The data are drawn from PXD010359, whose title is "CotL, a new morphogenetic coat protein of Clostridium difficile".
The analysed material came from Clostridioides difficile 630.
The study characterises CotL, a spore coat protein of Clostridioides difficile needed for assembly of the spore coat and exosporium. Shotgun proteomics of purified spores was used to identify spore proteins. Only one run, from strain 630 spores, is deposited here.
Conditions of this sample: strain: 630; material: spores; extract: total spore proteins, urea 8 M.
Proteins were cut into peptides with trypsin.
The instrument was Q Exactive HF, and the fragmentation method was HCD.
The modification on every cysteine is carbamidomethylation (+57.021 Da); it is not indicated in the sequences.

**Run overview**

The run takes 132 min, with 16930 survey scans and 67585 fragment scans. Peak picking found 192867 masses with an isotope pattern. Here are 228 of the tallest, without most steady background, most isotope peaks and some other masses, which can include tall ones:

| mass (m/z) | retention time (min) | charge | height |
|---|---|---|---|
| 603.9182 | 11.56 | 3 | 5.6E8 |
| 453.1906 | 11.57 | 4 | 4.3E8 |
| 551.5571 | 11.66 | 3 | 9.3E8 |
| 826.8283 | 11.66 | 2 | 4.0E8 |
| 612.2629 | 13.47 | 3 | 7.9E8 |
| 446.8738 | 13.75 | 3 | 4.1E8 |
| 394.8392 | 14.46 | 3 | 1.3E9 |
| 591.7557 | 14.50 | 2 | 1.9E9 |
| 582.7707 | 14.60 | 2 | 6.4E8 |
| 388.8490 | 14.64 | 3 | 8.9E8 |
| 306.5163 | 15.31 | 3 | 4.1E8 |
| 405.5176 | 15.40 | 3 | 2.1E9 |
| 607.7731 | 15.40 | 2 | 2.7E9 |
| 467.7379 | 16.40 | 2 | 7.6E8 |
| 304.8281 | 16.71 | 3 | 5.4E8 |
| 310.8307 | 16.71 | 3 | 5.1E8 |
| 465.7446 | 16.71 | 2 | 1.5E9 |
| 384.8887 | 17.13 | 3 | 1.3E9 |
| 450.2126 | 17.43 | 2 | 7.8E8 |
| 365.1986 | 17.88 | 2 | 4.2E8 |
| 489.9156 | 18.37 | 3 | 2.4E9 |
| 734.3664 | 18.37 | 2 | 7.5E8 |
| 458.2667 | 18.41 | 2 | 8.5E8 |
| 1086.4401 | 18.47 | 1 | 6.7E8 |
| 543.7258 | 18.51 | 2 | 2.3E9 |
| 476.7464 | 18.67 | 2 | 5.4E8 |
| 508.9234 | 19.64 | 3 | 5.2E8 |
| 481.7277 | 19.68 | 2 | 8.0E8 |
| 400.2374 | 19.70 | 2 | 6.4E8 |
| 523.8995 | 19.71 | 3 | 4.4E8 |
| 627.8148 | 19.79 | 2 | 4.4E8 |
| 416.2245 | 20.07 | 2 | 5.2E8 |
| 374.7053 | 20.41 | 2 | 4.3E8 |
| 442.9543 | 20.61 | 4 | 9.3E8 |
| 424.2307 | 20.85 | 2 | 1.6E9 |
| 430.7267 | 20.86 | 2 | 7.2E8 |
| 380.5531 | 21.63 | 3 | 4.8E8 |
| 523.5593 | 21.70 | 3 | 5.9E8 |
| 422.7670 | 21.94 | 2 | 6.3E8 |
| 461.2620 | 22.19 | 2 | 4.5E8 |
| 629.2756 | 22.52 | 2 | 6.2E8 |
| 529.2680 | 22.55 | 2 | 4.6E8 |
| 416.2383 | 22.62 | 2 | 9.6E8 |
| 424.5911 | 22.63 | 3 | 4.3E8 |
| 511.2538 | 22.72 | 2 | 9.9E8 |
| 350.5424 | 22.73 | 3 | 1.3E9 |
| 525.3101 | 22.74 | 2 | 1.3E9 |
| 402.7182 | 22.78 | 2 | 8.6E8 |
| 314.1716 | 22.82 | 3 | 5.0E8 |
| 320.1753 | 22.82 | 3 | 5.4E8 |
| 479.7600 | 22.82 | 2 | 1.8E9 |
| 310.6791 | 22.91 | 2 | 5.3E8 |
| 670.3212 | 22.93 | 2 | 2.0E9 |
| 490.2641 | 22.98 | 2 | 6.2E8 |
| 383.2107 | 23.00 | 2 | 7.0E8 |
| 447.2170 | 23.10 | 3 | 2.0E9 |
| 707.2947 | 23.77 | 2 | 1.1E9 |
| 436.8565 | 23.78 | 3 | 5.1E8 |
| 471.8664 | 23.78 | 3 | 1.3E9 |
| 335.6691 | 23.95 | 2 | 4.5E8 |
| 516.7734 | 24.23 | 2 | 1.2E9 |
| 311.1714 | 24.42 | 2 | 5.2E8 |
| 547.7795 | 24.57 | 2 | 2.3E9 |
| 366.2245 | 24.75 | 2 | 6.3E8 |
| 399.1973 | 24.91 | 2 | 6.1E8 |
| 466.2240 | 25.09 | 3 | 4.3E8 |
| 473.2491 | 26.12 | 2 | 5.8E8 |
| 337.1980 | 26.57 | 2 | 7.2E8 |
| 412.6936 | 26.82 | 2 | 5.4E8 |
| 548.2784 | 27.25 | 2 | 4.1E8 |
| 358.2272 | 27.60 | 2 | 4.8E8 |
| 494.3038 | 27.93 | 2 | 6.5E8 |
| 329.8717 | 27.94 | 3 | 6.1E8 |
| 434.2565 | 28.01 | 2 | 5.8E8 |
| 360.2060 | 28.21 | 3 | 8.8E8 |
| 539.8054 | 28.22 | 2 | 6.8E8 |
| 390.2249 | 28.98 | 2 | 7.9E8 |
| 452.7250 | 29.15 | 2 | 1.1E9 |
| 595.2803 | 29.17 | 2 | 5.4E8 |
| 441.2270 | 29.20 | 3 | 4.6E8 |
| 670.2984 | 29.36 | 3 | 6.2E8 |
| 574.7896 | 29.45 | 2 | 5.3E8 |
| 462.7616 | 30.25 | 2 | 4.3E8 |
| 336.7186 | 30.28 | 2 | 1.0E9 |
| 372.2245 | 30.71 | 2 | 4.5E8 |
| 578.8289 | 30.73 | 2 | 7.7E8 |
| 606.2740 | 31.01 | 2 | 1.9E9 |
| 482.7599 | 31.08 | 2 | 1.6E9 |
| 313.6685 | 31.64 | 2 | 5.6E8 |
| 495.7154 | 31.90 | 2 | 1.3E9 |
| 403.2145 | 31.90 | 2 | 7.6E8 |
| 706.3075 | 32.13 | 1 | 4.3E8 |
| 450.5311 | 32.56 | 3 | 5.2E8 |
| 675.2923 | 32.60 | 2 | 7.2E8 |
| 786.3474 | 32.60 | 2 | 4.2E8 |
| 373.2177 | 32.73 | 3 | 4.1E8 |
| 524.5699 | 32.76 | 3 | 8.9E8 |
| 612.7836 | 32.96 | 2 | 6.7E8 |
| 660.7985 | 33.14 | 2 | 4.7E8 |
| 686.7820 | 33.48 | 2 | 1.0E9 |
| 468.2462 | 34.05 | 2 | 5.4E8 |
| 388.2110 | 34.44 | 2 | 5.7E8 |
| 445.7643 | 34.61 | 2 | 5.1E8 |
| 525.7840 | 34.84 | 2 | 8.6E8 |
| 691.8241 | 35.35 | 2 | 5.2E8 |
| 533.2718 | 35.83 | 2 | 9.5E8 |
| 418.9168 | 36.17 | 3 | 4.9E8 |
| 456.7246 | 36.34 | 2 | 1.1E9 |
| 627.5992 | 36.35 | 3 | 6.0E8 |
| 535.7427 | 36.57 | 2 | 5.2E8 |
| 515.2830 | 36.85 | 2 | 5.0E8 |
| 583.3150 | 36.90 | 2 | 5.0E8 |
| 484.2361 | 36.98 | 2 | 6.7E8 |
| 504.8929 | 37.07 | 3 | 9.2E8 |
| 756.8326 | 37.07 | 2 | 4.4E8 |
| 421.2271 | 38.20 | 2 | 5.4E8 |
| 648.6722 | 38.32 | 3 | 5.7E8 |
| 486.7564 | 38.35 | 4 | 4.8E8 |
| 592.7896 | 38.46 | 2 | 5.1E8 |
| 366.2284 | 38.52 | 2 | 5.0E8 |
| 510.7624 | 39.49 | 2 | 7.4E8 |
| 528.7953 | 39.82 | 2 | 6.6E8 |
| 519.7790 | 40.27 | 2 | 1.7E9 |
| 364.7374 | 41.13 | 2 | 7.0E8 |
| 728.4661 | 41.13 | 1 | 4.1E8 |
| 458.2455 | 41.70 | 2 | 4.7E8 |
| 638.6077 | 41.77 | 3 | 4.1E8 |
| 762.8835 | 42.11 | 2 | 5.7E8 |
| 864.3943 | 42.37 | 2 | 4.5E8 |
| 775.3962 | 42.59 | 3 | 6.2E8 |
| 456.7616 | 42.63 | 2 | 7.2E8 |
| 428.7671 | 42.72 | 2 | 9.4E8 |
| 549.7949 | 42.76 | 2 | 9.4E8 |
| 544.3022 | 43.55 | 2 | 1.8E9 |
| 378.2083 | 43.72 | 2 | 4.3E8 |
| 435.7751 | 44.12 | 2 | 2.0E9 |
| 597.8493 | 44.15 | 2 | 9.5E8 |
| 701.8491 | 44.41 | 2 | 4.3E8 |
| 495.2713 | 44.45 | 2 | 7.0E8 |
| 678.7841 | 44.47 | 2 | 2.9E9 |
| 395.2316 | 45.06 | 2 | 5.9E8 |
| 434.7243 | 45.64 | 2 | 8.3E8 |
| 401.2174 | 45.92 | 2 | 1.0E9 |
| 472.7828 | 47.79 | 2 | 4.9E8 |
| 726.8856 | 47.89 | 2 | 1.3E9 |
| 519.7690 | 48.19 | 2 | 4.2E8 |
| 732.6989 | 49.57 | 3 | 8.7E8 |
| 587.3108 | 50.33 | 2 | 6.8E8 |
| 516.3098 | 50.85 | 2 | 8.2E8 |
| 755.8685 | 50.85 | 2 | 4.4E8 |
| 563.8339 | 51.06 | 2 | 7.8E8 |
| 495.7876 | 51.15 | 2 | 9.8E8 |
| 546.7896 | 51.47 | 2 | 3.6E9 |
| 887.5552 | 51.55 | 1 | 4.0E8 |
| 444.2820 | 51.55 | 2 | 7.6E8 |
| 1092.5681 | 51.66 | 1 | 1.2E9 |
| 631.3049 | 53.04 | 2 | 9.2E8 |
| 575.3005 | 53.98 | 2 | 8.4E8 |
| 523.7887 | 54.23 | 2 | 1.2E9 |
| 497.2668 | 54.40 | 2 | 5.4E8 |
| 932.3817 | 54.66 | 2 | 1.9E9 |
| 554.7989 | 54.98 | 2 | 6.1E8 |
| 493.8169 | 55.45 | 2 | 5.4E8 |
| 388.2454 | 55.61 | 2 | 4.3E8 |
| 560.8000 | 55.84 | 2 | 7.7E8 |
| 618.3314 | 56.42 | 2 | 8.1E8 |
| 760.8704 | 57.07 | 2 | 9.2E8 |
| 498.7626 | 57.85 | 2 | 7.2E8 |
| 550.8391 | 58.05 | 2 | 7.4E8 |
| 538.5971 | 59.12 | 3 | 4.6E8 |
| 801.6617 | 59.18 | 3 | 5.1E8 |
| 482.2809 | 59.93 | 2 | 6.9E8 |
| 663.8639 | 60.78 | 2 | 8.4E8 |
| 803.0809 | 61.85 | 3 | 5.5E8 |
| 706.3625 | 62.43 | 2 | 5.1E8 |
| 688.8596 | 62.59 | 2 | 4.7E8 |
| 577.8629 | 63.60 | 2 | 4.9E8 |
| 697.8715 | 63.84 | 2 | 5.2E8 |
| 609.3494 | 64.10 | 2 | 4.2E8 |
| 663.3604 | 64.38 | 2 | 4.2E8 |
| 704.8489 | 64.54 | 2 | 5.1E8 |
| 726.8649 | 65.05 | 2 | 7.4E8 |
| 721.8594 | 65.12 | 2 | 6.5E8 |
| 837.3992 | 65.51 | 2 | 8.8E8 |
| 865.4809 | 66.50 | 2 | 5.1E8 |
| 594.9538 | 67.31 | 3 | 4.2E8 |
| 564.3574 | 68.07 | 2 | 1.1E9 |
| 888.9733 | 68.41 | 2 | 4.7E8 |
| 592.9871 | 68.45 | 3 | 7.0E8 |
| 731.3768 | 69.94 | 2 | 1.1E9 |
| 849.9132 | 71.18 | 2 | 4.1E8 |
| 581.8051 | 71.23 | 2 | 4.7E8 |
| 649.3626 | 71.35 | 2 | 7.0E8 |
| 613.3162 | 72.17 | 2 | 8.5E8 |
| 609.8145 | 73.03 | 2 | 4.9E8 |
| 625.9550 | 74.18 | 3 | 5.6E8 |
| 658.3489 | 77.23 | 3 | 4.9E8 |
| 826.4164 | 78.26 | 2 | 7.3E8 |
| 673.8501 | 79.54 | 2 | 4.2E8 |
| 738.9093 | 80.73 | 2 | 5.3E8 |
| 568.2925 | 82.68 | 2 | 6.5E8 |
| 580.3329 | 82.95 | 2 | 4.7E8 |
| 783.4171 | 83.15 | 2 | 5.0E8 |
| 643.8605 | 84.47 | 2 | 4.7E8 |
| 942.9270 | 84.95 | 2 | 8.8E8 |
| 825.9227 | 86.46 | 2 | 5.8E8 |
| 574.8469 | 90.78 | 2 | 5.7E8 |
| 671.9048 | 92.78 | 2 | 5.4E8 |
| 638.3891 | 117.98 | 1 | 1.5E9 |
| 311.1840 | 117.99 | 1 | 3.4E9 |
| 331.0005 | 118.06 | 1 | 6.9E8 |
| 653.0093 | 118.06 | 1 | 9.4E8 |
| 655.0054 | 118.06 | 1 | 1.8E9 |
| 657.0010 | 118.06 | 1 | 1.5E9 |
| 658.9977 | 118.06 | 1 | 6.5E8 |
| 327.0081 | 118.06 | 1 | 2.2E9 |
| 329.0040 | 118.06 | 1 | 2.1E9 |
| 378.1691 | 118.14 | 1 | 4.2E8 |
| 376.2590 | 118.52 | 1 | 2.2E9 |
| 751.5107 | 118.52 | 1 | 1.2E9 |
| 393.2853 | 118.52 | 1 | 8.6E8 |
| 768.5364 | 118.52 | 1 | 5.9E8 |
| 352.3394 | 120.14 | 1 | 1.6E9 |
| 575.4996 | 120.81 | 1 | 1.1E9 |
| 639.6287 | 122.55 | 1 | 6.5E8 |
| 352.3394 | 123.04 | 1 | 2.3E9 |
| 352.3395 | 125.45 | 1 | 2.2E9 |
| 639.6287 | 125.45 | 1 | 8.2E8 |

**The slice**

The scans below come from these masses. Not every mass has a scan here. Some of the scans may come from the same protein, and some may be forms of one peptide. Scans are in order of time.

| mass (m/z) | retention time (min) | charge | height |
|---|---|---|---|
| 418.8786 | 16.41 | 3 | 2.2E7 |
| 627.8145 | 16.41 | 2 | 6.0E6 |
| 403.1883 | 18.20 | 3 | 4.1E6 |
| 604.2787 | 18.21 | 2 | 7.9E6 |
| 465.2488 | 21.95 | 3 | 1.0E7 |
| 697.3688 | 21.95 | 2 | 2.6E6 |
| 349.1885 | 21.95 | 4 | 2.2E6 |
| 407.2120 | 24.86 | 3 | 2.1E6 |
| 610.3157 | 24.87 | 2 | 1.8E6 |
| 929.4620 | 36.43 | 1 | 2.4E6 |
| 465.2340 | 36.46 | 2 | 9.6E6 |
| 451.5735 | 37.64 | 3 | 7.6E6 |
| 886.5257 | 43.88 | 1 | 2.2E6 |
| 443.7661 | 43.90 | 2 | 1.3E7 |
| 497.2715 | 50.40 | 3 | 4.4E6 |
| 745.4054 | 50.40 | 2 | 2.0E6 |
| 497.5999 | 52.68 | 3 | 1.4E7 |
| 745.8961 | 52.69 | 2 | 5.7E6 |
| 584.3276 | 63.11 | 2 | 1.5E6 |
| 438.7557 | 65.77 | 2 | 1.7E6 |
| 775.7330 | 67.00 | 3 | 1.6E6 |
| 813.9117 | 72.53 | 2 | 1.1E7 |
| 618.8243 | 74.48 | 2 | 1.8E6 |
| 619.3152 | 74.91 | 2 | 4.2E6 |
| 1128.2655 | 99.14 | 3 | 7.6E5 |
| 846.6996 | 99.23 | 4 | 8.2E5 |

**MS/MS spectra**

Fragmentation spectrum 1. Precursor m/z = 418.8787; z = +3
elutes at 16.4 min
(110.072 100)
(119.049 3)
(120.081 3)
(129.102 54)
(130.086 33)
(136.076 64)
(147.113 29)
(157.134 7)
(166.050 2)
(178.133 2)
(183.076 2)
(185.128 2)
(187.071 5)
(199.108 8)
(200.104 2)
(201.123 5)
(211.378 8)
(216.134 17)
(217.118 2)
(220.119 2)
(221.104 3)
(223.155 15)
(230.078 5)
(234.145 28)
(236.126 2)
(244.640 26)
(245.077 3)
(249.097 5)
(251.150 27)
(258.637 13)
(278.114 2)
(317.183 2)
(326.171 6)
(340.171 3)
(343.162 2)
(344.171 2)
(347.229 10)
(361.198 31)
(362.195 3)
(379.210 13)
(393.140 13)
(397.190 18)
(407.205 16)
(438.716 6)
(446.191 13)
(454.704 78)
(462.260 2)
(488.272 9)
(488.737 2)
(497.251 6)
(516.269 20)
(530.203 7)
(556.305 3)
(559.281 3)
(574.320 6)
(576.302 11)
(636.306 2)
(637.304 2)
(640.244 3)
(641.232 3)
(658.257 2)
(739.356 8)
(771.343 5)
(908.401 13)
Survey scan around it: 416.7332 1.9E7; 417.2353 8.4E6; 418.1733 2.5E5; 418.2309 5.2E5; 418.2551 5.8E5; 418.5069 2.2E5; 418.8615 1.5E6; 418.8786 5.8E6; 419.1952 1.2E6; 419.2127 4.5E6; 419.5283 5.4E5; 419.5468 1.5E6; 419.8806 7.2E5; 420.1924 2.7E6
Match: HLQHYNDISK - secure
From: Pyruvate carboxylase (pycA, Q18CA4)
Fragment ions:
immonium H 110.072
y1-H2O 129.102
y1-NH3 130.086
immonium Y 136.076
y1 147.113
int. IS 201.123
y2-H2O 216.134
y2-NH3 217.118
a2 223.155
int. ND 230.078
y2 234.145
b2 251.150
b4++ 258.637
int. YN 278.114
b5++ 340.171
int. NDI 343.162
y3 347.229
b3-H2O 361.198
b3 379.210
int. YND 393.140
b6++ 397.190
y7++ 438.716
b7-NH3++ 446.191
b7++ 454.704
y4 462.260
a4 488.272
b4 516.269
int. HYND 530.203
y9++ 559.281
y5 576.302
y6 739.356
b7 908.401

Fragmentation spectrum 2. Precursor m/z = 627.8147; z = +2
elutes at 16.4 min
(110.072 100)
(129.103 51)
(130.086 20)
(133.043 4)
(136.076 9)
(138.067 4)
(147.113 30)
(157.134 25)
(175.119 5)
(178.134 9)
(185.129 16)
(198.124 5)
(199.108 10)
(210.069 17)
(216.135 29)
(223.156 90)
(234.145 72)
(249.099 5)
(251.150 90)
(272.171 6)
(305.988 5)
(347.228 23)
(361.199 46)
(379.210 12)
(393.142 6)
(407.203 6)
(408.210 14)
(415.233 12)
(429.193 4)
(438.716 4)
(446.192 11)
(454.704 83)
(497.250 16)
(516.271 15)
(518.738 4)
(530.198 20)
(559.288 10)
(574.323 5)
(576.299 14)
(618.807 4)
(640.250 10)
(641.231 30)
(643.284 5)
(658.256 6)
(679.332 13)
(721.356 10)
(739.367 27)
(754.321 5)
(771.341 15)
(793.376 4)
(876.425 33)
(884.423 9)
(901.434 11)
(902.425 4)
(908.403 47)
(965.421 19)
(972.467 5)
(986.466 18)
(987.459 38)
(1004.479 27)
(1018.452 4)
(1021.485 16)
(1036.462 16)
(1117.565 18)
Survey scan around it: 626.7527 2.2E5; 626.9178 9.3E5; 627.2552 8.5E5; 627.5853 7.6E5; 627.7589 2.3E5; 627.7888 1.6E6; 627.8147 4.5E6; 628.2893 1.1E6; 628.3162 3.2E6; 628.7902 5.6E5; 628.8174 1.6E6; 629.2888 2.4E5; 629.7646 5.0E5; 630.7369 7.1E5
Same neutral mass as scan 1, at another charge and at about the same time. The peaks in common include scan 1's b7++, y1, y2, y3, y5, y6, y7++ and y9++.
Match: HLQHYNDISK - secure
From: Pyruvate carboxylase (pycA, Q18CA4)
Fragment ions:
immonium H 110.072
y1-H2O 129.103
y1-NH3 130.086
immonium Y 136.076
y1 147.113
y2-H2O 216.135
a2 223.156
y2 234.145
b2 251.150
y3 347.228
b3-H2O 361.199
b3 379.210
int. YND 393.142
y7++ 438.716
b7-NH3++ 446.192
b7++ 454.704
b4 516.271
int. HYND 530.198
y9++ 559.288
y5 576.299
parent-H2O++ 618.807
b5 679.332
y6-H2O 721.356
y6 739.367
b6 793.376
y7 876.425
b7 908.403
y8-H2O 986.466
y8-NH3 987.459
y8 1004.479
b8 1021.485
y9 1117.565

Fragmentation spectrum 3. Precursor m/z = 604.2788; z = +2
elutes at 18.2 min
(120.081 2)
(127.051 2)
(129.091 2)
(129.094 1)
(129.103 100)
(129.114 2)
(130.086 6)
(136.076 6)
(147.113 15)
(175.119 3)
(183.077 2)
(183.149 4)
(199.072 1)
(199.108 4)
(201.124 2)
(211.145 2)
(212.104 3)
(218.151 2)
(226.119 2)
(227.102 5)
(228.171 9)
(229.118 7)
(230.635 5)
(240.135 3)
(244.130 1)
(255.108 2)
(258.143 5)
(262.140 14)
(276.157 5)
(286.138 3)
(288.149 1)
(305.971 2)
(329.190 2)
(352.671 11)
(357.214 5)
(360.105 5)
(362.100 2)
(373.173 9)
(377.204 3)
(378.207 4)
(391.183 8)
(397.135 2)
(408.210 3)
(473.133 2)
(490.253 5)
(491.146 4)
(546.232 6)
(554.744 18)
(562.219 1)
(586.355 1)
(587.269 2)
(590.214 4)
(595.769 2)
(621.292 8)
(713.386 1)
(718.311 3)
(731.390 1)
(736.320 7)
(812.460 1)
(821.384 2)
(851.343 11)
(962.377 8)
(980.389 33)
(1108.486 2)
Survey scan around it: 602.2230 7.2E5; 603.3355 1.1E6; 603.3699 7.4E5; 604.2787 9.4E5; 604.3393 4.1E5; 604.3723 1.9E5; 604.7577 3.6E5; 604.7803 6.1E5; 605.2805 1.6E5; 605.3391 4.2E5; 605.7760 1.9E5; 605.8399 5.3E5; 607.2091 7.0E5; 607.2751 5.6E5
Match: VKEDDMVEDK - secure
From: Pyruvate carboxylase (pycA, Q18CA4)
Fragment ions:
y1-H2O 129.103
y1-NH3 130.086
y1 147.113
int. VE-CO 201.124
b2-NH3 211.145
b2 228.171
int. VE 229.118
int. KE-H2O 240.135
y2-H2O 244.130
int. KE 258.143
y2 262.140
b3 357.214
int. EDD 360.105
int. DDM 362.100
y3-H2O 373.173
y3 391.183
y4 490.253
int. EDDM 491.146
y9-NH3++ 546.232
y9++ 554.744
b5 587.269
parent-NH3++ 595.769
y5 621.292
b6 718.311
y6 736.320
y7 851.343
y8-H2O 962.377
y8 980.389
y9 1108.486

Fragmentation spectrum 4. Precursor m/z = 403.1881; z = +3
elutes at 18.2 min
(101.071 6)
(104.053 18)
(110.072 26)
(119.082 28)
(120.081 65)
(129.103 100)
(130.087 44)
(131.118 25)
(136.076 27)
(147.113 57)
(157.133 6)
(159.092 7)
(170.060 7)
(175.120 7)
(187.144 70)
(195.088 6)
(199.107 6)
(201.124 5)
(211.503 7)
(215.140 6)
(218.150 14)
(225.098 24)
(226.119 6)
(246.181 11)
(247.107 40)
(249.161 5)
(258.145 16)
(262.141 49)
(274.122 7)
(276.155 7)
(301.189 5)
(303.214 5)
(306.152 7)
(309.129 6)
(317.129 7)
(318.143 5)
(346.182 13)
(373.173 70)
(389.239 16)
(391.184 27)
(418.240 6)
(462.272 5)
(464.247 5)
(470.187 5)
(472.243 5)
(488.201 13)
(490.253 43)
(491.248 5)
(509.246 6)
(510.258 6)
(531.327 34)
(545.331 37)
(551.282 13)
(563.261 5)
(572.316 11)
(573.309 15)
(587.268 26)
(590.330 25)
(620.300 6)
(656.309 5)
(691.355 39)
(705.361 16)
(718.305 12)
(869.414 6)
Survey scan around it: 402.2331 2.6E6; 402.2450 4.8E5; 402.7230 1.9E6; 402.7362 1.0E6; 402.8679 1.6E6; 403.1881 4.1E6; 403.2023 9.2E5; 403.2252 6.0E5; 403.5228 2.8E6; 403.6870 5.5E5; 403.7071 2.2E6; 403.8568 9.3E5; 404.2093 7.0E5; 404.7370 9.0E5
The same neutral mass as scan 3, at another charge and at about the same time. Recurring here: that scan's b5, b6, y1, y2, y3 and y4.
Match: VKEDDMVEDK - secure
From: Pyruvate carboxylase (pycA, Q18CA4)
Fragment ions:
immonium M 104.053
y1-H2O 129.103
y1-NH3 130.087
y1 147.113
y2 262.141
y3-H2O 373.173
y3 391.184
b4 472.243
int. KEDD 488.201
y4 490.253
b5 587.268
b6 718.305

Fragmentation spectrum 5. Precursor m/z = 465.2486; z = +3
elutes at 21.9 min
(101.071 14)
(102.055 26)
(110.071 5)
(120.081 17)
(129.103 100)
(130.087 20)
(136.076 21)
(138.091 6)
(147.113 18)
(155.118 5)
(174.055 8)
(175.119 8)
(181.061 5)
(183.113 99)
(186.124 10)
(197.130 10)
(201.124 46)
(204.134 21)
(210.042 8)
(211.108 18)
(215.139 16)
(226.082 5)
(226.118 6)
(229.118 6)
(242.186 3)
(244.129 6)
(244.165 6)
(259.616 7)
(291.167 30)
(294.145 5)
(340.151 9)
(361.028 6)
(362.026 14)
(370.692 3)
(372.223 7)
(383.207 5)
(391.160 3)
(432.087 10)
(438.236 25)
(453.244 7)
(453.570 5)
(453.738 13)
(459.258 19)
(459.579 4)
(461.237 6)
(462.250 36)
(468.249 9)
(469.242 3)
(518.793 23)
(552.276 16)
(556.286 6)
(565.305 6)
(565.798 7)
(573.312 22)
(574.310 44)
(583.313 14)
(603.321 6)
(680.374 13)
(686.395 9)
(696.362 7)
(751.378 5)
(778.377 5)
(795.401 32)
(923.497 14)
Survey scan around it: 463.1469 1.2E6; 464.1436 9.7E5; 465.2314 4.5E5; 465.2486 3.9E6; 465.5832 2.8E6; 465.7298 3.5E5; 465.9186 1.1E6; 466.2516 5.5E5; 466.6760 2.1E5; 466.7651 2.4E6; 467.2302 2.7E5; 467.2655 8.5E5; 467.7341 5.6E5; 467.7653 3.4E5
Match: EVEIKDKNFSGK - secure
From: Pyruvate carboxylase (pycA, Q18CA4)
Fragment ions:
a1 102.055
immonium F 120.081
y1-H2O 129.103
y1-NH3 130.087
y1 147.113
y2-H2O 186.124
a2 201.124
y2 204.134
b2-H2O 211.108
b2 229.118
int. IK 242.186
int. KD 244.129
y3 291.167
b3-H2O 340.151
int. KDK 372.223
y4 438.236
y8-H2O++ 453.244
y8-NH3++ 453.738
y8++ 462.250
y9++ 518.793
y5 552.276
y10-H2O++ 574.310
y10++ 583.313
y6 680.374
b6-H2O 696.362
y7-NH3 778.377
y7 795.401
y8 923.497

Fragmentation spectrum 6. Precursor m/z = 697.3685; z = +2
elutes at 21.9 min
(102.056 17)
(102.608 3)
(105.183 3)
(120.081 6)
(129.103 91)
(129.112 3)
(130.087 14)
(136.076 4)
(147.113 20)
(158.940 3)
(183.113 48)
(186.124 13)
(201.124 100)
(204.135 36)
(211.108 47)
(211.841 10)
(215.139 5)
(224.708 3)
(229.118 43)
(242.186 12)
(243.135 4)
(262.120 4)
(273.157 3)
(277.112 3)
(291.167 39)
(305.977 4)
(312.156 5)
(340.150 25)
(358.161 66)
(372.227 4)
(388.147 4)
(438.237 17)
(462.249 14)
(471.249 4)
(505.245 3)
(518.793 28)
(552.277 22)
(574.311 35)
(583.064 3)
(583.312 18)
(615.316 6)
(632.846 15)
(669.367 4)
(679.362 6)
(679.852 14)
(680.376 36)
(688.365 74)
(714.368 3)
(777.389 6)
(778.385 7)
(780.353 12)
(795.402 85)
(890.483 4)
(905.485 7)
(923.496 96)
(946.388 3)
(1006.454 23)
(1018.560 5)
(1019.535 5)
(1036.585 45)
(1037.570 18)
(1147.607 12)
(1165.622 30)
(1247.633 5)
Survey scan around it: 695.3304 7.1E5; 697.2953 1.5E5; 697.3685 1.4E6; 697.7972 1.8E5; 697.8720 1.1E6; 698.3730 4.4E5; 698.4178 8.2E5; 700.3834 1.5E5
The same neutral mass as scan 5, in a different charge state and at about the same time. Recurring here: scan 5's y4, y5, y6, y7, y8, y8++, y9++ and y10++.
Match: EVEIKDKNFSGK - secure
From: Pyruvate carboxylase (pycA, Q18CA4)
Fragment ions:
a1 102.056
immonium F 120.081
y1-H2O 129.103
y1-NH3 130.087
y1 147.113
y2-H2O 186.124
a2 201.124
y2 204.135
b2-H2O 211.108
int. EI-CO 215.139
b2 229.118
int. IK 242.186
int. EI 243.135
int. NF 262.120
y3-H2O 273.157
y3 291.167
b3-H2O 340.150
b3 358.161
int. KDK 372.227
y4 438.237
y8++ 462.249
b4 471.249
int. DKNF 505.245
y9++ 518.793
y5 552.277
y10-H2O++ 574.311
y10++ 583.312
b11-H2O++ 615.316
y11++ 632.846
y6 680.376
parent-H2O++ 688.365
b6 714.368
y7-H2O 777.389
y7-NH3 778.385
y7 795.402
y8-H2O 905.485
y8 923.496
y9-H2O 1018.560
y9 1036.585
y10-H2O 1147.607
y10 1165.622
b11 1247.633

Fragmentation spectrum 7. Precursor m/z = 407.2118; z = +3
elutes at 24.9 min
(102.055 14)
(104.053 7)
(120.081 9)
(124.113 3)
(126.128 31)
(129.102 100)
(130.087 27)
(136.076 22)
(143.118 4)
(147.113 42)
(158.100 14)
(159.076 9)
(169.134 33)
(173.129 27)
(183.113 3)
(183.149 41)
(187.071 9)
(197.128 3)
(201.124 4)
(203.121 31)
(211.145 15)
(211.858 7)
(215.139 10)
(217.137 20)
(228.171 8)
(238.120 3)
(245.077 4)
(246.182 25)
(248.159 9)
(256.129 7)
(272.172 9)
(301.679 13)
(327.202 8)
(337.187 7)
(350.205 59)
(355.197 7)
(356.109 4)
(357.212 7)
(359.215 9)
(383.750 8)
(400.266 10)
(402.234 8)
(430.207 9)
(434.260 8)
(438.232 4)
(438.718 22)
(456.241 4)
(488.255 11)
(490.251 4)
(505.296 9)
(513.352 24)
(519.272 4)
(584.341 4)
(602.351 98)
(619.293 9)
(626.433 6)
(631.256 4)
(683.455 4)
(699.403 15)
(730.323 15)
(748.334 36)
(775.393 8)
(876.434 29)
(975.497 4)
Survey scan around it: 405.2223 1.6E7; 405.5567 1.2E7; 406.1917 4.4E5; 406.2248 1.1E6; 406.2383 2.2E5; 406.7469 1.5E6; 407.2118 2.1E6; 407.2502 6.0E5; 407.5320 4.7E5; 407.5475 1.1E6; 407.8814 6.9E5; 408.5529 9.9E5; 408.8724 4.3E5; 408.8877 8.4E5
Match: IMVKEEDEVK - secure
From: Pyruvate carboxylase (pycA, Q18CA4)
Fragment ions:
immonium E 102.055
immonium M 104.053
y1-H2O 129.102
y1-NH3 130.087
y1 147.113
a2 217.137
y2-H2O 228.171
y2 246.182
y3-H2O 357.212
y7-NH3++ 430.207
y7++ 438.718
y8++ 488.255
y4 490.251
y5 619.293
y6-H2O 730.323
y6 748.334
y7 876.434
y8 975.497

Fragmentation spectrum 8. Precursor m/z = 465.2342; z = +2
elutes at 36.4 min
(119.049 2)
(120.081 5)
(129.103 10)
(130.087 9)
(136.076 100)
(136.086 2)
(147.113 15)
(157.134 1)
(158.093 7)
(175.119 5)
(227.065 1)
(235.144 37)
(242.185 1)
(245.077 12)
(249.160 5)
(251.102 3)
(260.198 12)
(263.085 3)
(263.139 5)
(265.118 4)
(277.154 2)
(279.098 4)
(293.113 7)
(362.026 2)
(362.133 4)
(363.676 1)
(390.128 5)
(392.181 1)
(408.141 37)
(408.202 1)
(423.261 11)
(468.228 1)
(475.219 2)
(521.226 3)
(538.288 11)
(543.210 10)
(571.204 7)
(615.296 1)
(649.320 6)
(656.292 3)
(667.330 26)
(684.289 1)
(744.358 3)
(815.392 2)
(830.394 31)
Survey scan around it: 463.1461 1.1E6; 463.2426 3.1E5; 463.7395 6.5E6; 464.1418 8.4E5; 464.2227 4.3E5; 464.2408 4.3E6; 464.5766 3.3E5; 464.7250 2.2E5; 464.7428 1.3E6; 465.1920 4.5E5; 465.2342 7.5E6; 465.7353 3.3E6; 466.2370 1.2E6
Match: VYEDYIK - secure
From: Pyruvate carboxylase (pycA, Q18CA4)
Fragment ions:
y1-H2O 129.103
y1-NH3 130.087
immonium Y 136.076
y1 147.113
int. ED-H2O 227.065
a2 235.144
y2-H2O 242.185
int. ED 245.077
int. YI-CO 249.160
int. DY-CO 251.102
y2 260.198
b2 263.139
int. YE-CO 265.118
int. YI 277.154
int. DY 279.098
int. YE 293.113
int. YED-H2O 390.128
b3 392.181
int. YED 408.141
y3 423.261
int. EDYI 521.226
y4 538.288
int. YEDY 571.204
y5-H2O 649.320
y5 667.330
y6 830.394

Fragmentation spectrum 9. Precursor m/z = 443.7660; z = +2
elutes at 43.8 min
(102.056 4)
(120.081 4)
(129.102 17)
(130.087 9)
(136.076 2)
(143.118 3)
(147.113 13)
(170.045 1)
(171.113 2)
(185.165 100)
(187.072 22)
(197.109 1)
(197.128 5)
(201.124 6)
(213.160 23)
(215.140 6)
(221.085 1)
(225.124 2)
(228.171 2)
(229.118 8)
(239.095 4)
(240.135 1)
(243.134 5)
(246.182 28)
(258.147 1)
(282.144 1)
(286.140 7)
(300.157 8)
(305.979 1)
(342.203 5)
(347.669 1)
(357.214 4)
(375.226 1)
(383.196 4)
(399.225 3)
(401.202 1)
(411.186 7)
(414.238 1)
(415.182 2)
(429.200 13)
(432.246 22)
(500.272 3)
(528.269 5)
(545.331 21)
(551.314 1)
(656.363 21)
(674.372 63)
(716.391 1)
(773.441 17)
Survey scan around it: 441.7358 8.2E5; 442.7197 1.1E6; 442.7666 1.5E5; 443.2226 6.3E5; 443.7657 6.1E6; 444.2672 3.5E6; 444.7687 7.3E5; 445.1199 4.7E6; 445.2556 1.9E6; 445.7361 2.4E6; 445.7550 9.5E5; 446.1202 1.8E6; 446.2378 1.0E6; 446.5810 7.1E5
Match: LVEIGEVK - secure
From: Pyruvate carboxylase (pycA, Q18CA4)
Fragment ions:
immonium E 102.056
y1-H2O 129.102
y1-NH3 130.087
int. IG-CO 143.118
y1 147.113
int. IG 171.113
a2 185.165
int. GE 187.072
int. VE-CO 201.124
b2 213.160
int. EI-CO 215.140
int. EI-H2O 225.124
y2-H2O 228.171
int. VE 229.118
int. EI 243.134
y2 246.182
int. EIG-H2O 282.144
int. GEV 286.140
int. EIG 300.157
b3 342.203
y3-H2O 357.214
y3 375.226
int. VEIG 399.225
y4-H2O 414.238
int. EIGE 429.200
y4 432.246
y5 545.331
y6-H2O 656.363
y6 674.372
y7 773.441

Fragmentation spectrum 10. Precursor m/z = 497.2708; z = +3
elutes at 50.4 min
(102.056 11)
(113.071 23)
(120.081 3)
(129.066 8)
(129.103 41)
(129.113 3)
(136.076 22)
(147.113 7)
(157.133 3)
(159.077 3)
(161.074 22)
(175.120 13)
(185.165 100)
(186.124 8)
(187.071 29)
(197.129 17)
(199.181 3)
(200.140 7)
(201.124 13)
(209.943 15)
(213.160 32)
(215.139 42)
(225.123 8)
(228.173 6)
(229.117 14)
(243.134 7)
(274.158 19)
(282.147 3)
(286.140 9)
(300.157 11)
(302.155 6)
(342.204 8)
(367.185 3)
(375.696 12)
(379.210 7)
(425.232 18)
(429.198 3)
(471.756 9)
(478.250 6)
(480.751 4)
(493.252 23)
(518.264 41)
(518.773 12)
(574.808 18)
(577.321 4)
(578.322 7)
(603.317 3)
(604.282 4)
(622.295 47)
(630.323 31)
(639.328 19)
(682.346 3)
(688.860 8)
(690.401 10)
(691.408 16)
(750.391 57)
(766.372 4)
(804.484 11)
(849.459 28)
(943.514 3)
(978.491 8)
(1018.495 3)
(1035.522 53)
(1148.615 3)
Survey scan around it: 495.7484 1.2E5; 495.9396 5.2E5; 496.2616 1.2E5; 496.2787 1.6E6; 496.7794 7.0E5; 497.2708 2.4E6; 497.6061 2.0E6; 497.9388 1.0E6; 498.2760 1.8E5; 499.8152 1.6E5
Compared with scan 9, this peptide measures about 603.27 Da heavier. Recurring here: that scan's b2 and b3. Moved by the same mass: that scan's y1 to 750.391 (y6 here), y2 to 849.459 (y7 here), y3 to 978.491 (y8 here), y4 to 1035.522 (y9 here), y5 to 1148.615 (y10 here).
Match: LVEIGEVKENGFR - secure
From: Pyruvate carboxylase (pycA, Q18CA4)
Fragment ions:
immonium E 102.056
immonium F 120.081
immonium R 129.113
int. GE-CO 159.077
y1 175.120
a2 185.165
int. GE 187.071
int. VE-CO 201.124
b2 213.160
int. EI-CO 215.139
int. EI-H2O 225.123
int. VK 228.173
int. VE 229.117
int. EI 243.134
int. EIG-H2O 282.147
int. GEV 286.140
int. EIG 300.157
b3 342.204
y6-NH3++ 367.185
y6++ 375.696
y3 379.210
y7++ 425.232
int. EIGE 429.198
y8-H2O++ 480.751
y4 493.252
y9++ 518.264
y10++ 574.808
y5-H2O 604.282
y5 622.295
y11-H2O++ 630.323
y11++ 639.328
y12++ 688.860
y6 750.391
y7 849.459
y8 978.491
y9-NH3 1018.495
y9 1035.522
y10 1148.615

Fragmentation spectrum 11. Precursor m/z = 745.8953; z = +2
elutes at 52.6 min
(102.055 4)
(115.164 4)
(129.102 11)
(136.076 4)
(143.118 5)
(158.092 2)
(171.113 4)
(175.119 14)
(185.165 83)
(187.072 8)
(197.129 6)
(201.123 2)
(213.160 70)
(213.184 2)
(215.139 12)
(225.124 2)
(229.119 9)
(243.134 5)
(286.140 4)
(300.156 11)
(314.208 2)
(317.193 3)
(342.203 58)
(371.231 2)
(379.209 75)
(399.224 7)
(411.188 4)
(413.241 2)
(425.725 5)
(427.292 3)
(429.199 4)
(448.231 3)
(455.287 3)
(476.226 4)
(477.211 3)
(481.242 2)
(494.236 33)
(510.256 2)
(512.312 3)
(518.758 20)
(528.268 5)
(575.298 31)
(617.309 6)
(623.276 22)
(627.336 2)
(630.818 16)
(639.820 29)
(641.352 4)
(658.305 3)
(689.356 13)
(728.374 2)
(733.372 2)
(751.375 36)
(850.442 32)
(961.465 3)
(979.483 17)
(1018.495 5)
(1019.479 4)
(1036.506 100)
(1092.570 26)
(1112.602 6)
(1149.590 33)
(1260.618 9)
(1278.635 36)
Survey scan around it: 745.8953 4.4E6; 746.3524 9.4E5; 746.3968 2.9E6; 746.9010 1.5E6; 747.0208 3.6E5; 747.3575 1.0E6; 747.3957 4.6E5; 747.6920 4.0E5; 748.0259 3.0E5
Compared with scan 10, the neutral mass is about 0.99 Da heavier. Recurring here: that scan's b2, b3, y1 and y3. Moved by the same mass, divided by the ion's charge: scan 10's y4 to 494.236, y5 to 623.276, y6 to 751.375, y7 to 850.442, y7++ to 425.725.
Match: LVEIGEVKEN[Deamidated]GFR - secure
From: Pyruvate carboxylase (pycA, Q18CA4)
Fragment ions:
immonium E 102.055
int. IG-CO 143.118
y1-NH3 158.092
int. IG 171.113
y1 175.119
a2 185.165
int. GE 187.072
int. VE-CO 201.123
b2 213.160
int. EI-CO 215.139
int. EI-H2O 225.124
int. VE 229.119
int. EI 243.134
int. GEV 286.140
int. EIG 300.156
a3 314.208
b3 342.203
y3 379.209
int. VEIG 399.224
y7++ 425.725
a4 427.292
int. EIGE 429.199
b4 455.287
y4-H2O 476.226
y4-NH3 477.211
y8-H2O++ 481.242
y4 494.236
b5 512.312
y9++ 518.758
y10++ 575.298
y5 623.276
y11-H2O++ 630.818
y11++ 639.820
b6 641.352
y12++ 689.356
y6 751.375
y7 850.442
y8 979.483
y9-H2O 1018.495
y9-NH3 1019.479
y9 1036.506
y10 1149.590
y11-H2O 1260.618
y11 1278.635

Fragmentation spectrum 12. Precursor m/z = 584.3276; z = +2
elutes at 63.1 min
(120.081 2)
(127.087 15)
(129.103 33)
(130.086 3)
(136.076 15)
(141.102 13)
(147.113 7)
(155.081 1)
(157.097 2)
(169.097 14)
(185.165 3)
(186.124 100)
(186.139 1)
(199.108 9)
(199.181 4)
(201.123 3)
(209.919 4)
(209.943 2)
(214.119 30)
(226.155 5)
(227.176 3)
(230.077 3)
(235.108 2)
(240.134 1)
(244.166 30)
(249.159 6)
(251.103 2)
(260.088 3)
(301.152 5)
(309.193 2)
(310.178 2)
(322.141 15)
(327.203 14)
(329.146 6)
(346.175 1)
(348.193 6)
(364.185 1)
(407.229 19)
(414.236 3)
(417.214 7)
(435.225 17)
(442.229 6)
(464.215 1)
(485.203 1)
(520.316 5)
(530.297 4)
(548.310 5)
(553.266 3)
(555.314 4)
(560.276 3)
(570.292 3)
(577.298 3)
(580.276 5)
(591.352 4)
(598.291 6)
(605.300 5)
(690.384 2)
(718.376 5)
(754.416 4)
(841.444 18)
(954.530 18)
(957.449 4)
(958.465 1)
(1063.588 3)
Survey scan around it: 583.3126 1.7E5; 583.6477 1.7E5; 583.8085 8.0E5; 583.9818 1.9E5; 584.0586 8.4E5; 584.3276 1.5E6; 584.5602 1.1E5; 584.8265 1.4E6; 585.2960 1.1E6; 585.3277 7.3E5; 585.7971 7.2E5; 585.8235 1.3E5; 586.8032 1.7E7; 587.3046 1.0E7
Match: NVISYALYPK - probable
From: Pyruvate carboxylase (pycA, Q18CA4)
Fragment ions:
y1-H2O 129.103
y1-NH3 130.086
immonium Y 136.076
y1 147.113
a2 186.124
int. IS 201.123
b2 214.119
y2-H2O 226.155
int. YA 235.108
y2 244.166
int. SY 251.103
b3-H2O 309.193
b3-NH3 310.178
int. SYA 322.141
b3 327.203
int. ISY-H2O 346.175
int. YAL 348.193
int. ISY 364.185
y3 407.229
b4 414.236
int. ISYA 435.225
y4 520.316
b5-NH3 560.276
b5 577.298
y5 591.352
y6 754.416
y7 841.444
y8 954.530

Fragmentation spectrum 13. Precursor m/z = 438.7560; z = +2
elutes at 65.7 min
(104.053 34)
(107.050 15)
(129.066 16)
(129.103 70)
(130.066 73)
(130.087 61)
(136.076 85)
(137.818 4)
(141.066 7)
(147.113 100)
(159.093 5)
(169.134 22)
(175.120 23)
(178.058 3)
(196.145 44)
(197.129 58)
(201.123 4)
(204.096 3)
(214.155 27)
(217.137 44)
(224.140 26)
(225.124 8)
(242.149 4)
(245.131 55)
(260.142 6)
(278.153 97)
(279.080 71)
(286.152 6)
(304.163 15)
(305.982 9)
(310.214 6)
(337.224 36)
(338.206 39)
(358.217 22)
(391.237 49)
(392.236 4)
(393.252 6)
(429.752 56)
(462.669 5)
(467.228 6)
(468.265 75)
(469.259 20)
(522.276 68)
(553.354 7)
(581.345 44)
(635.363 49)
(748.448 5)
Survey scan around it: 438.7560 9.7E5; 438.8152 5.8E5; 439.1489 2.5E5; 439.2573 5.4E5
Match: QLLMIMK - secure
From: Pyruvate carboxylase (pycA, Q18CA4)
Fragment ions:
immonium M 104.053
y1-H2O 129.103
y1-NH3 130.087
y1 147.113
a2 214.155
int. LM-CO 217.137
b2-H2O 224.140
b2-NH3 225.124
b2 242.149
int. LM 245.131
y2-H2O 260.142
y2 278.153
b3-H2O 337.224
b3-NH3 338.206
int. LLM 358.217
y3 391.237
parent-H2O++ 429.752
b4-H2O 468.265
y4 522.276
b5-H2O 581.345
y5 635.363
y6 748.448

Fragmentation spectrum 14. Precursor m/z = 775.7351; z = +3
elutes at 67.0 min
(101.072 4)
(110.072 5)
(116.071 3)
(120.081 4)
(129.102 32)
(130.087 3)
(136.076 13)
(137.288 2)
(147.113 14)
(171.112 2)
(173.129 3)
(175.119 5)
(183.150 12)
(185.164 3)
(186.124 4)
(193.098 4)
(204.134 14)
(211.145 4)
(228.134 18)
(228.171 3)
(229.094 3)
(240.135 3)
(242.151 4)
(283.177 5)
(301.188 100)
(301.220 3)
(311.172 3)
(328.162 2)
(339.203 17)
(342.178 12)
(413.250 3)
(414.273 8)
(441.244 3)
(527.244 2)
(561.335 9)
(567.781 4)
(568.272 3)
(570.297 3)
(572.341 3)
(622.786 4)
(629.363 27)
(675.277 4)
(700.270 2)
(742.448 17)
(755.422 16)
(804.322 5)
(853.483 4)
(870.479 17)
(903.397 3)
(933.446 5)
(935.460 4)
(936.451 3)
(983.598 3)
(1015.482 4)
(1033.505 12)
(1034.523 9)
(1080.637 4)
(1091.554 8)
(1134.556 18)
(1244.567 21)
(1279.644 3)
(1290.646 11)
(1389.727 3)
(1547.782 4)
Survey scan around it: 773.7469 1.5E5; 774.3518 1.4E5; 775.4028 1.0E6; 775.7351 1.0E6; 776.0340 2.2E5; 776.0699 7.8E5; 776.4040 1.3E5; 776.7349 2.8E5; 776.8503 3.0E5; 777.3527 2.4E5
Match: INNVEKADMNDPLQIGASIPGK selected as M+1 - secure
From: Pyruvate carboxylase (pycA, Q18CA4)
Fragment ions:
immonium Q 101.072
y1-H2O 129.102
y1-NH3 130.087
y1 147.113
int. IG 171.112
int. PL-CO 183.150
y2-H2O 186.124
y2 204.134
int. PL 211.145
b2 228.134
int. NN 229.094
y5-H2O++ 242.151
y3-H2O 283.177
y3 301.188
int. NNV 328.162
int. PLQ 339.203
b3 342.178
a4 413.250
y4 414.273
b4 441.244
b5 570.297
y6 572.341
b11++ 622.786
y7 629.363
y8 742.448
y9-NH3 853.483
y10 983.598
b9 1015.482
y11 1080.637
b11 1244.567

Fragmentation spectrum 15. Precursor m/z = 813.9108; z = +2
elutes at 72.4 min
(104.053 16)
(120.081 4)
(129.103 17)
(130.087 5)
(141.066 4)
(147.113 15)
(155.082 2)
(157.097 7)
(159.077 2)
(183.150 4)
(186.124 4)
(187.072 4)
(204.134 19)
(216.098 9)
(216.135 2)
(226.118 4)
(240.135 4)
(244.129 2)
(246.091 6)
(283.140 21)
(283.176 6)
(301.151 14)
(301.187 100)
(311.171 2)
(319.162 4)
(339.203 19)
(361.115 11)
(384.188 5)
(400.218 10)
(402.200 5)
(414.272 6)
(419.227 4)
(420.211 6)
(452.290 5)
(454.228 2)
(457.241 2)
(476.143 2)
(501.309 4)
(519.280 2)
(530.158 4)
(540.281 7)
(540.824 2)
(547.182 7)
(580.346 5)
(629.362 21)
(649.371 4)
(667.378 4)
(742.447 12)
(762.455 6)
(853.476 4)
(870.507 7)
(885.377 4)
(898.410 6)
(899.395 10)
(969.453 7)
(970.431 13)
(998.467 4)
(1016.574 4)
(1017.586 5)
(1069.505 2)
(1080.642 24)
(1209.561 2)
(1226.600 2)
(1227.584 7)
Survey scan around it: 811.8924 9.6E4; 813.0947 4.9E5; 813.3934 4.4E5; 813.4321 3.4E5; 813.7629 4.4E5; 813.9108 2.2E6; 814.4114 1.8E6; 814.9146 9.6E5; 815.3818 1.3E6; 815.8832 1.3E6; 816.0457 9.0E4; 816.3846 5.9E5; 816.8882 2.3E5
Match: ADMNDPLQIGASIPGK - secure
From: Pyruvate carboxylase (pycA, Q18CA4)
Fragment ions:
immonium M 104.053
y1-H2O 129.103
y1-NH3 130.087
y1 147.113
int. PG 155.082
a2 159.077
y2-H2O 186.124
b2 187.072
y2 204.134
int. GAS 216.098
int. MN 246.091
y3-H2O 283.176
y3 301.187
int. PLQ 339.203
int. DMN 361.115
y4 414.272
int. PLQI 452.290
int. DPLQ 454.228
int. DMND 476.143
y5 501.309
b5-NH3 530.158
y11++ 540.824
b5 547.182
int. PLQIGA 580.346
y7 629.362
y8 742.447
y9-NH3 853.476
y9 870.507
b8 885.377
b9 998.467
y11 1080.642

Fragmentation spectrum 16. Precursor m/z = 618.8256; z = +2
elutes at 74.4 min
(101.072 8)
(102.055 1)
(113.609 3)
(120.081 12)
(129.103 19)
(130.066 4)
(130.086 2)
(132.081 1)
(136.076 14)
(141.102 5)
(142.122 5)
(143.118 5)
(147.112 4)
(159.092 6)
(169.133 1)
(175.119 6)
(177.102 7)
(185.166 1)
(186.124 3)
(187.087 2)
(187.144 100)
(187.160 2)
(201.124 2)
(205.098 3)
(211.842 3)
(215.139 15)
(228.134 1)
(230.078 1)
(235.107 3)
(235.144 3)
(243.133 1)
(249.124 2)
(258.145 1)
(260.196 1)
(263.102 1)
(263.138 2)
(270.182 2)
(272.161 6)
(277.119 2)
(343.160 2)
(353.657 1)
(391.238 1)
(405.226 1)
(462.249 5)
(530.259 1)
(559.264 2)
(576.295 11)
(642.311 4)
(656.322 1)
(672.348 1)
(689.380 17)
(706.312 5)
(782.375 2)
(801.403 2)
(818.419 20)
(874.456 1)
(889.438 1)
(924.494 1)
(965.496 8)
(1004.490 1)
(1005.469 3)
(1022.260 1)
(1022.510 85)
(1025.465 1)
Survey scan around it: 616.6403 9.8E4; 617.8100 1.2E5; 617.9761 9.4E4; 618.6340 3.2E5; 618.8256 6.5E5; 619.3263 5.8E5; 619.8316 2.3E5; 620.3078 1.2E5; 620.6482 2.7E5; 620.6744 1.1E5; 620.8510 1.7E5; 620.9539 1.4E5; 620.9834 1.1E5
Match: TIGFELNGMVR - secure
From: Pyruvate carboxylase (pycA, Q18CA4)
Fragment ions:
immonium E 102.055
immonium F 120.081
y1 175.119
int. GF-CO 177.102
a2 187.144
int. GF 205.098
b2 215.139
int. LN 228.134
int. EL 243.133
int. FE-CO 249.124
b3 272.161
int. FE 277.119
y3 405.226
y4 462.249
b5-H2O 530.259
y5-NH3 559.264
y5 576.295
y6-NH3 672.348
y6 689.380
y7-NH3 801.403
y7 818.419
y8 965.496
y9-H2O 1004.490
y9 1022.510

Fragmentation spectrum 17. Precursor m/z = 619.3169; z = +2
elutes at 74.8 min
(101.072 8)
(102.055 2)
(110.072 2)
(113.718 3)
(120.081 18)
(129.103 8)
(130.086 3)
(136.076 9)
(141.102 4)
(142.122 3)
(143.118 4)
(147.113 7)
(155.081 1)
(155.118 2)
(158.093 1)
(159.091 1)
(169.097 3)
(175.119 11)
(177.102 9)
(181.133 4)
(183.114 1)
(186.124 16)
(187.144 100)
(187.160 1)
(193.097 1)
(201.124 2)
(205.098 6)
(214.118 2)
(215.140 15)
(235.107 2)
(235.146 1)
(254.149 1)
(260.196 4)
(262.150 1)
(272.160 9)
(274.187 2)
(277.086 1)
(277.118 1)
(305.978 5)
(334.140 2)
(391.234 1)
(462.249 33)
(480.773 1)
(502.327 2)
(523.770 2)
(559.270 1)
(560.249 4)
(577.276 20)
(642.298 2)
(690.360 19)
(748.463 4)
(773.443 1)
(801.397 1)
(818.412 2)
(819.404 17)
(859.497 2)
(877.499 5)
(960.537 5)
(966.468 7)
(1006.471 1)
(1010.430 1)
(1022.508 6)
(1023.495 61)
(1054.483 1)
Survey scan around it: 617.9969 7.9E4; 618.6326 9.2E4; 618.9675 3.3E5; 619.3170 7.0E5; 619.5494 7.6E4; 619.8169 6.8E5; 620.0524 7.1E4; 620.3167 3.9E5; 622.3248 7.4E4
Compared with scan 16, this peptide measures about 0.98 Da heavier. The peaks in common include scan 16's b2, b3, y1 and y4. Shifted by that mass: scan 16's y5 to 577.276, y6 to 690.360, y7 to 819.404, y8 to 966.468, y9 to 1023.495.
Match: TIGFELN[Deamidated]GMVR - secure
From: Pyruvate carboxylase (pycA, Q18CA4)
Fragment ions:
immonium E 102.055
immonium F 120.081
y1-NH3 158.093
y1 175.119
int. GF-CO 177.102
a2 187.144
int. GF 205.098
b2 215.140
b3-H2O 254.149
b3 272.160
y2 274.187
int. FE 277.118
int. GFE 334.140
y4 462.249
y5-NH3 560.249
y5 577.276
y6 690.360
y7-H2O 801.397
y7 819.404
y8 966.468
y9-NH3 1006.471
y9 1023.495

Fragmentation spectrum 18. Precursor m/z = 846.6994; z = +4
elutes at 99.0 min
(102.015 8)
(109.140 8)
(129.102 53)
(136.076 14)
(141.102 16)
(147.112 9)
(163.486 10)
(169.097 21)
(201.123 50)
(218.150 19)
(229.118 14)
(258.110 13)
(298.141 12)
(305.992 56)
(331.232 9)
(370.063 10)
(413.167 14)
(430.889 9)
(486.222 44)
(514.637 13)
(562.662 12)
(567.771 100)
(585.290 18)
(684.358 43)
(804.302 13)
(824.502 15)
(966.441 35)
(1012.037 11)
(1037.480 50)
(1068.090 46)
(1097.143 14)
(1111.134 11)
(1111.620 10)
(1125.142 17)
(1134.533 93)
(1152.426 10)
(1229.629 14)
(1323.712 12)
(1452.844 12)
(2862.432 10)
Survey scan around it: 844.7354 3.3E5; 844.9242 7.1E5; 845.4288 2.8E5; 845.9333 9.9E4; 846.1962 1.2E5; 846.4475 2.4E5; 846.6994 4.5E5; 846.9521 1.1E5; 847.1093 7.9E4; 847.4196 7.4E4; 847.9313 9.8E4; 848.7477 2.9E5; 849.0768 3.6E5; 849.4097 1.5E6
Match: DLQEVVLKGEEAITVRPGSLLPAEDFDEIAK selected as M+2 - probable
From: Pyruvate carboxylase (pycA, Q18CA4)
Fragment ions:
y1-H2O 129.102
int. PA-CO 141.102
y1 147.112
int. PA 169.097
a2 201.123
y2 218.150
b2 229.118
int. QE 258.110
int. PAE 298.141
y3 331.232
int. PAED 413.167
b4 486.222
y10++ 567.771
b5 585.290
b6 684.358
y8 966.441
y9 1037.480
b20++ 1068.090
y10 1134.533

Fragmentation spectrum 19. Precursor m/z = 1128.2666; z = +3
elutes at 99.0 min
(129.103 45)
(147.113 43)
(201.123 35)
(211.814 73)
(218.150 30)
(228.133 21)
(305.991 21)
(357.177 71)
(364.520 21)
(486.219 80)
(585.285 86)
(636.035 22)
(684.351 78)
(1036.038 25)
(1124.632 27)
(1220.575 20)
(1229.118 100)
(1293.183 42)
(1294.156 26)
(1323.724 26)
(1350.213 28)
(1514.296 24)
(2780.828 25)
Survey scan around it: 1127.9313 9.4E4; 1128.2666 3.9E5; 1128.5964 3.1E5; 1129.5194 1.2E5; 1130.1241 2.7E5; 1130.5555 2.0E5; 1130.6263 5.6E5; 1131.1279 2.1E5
Match: DLQEVVLKGEEAITVRPGSLLPAEDFDEIAK selected as M+1 - probable
From: Pyruvate carboxylase (pycA, Q18CA4)
Fragment ions:
y1-H2O 129.103
y1 147.113
a2 201.123
y2 218.150
b3 357.177
b4 486.219
b5 585.285
b6 684.351
y19++ 1036.038
b21++ 1124.632
y23++ 1229.118
y24++ 1293.183

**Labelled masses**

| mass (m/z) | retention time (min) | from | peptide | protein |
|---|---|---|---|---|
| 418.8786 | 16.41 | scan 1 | HLQHYNDISK | pycA |
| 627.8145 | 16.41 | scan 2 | HLQHYNDISK | pycA |
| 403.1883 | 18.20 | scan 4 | VKEDDMVEDK | pycA |
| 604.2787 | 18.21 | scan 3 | VKEDDMVEDK | pycA |
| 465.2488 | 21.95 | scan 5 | EVEIKDKNFSGK | pycA |
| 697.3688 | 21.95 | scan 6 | EVEIKDKNFSGK | pycA |
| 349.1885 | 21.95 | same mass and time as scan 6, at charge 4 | EVEIKDKNFSGK | pycA |
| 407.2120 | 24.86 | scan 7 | IMVKEEDEVK | pycA |
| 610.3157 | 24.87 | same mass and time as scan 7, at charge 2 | IMVKEEDEVK | pycA |
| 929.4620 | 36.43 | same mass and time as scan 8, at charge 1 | VYEDYIK | pycA |
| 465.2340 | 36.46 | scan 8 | VYEDYIK | pycA |
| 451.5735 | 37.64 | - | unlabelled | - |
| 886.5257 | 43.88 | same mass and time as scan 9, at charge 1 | LVEIGEVK | pycA |
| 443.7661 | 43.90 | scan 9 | LVEIGEVK | pycA |
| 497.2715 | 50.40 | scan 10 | LVEIGEVKENGFR | pycA |
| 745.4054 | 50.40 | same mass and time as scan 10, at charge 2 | LVEIGEVKENGFR | pycA |
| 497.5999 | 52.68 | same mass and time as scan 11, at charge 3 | LVEIGEVKEN[Deamidated]GFR | pycA |
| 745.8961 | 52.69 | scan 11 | LVEIGEVKEN[Deamidated]GFR | pycA |
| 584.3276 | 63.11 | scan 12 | NVISYALYPK | pycA |
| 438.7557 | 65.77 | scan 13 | QLLMIMK | pycA |
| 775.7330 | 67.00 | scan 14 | INNVEKADMNDPLQIGASIPGK selected as M+1 | pycA |
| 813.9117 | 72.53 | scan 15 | ADMNDPLQIGASIPGK | pycA |
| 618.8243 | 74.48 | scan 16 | TIGFELNGMVR | pycA |
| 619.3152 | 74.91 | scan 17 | TIGFELN[Deamidated]GMVR | pycA |
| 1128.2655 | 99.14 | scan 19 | DLQEVVLKGEEAITVRPGSLLPAEDFDEIAK selected as M+1 | pycA |
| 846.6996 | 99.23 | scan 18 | DLQEVVLKGEEAITVRPGSLLPAEDFDEIAK selected as M+2 | pycA |

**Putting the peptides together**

- Scans 1, 2, 3, 4, 5, 6, 7, 8, 9, 10, 11, 12, 13, 14, 15, 16, 17, 18 and 19: 13 peptides of Pyruvate carboxylase (pycA, Q18CA4). These scans cover residues 927-957, 971-997, 1027-1084, 1088-1097 and 1127-1143 of its 1143 residues.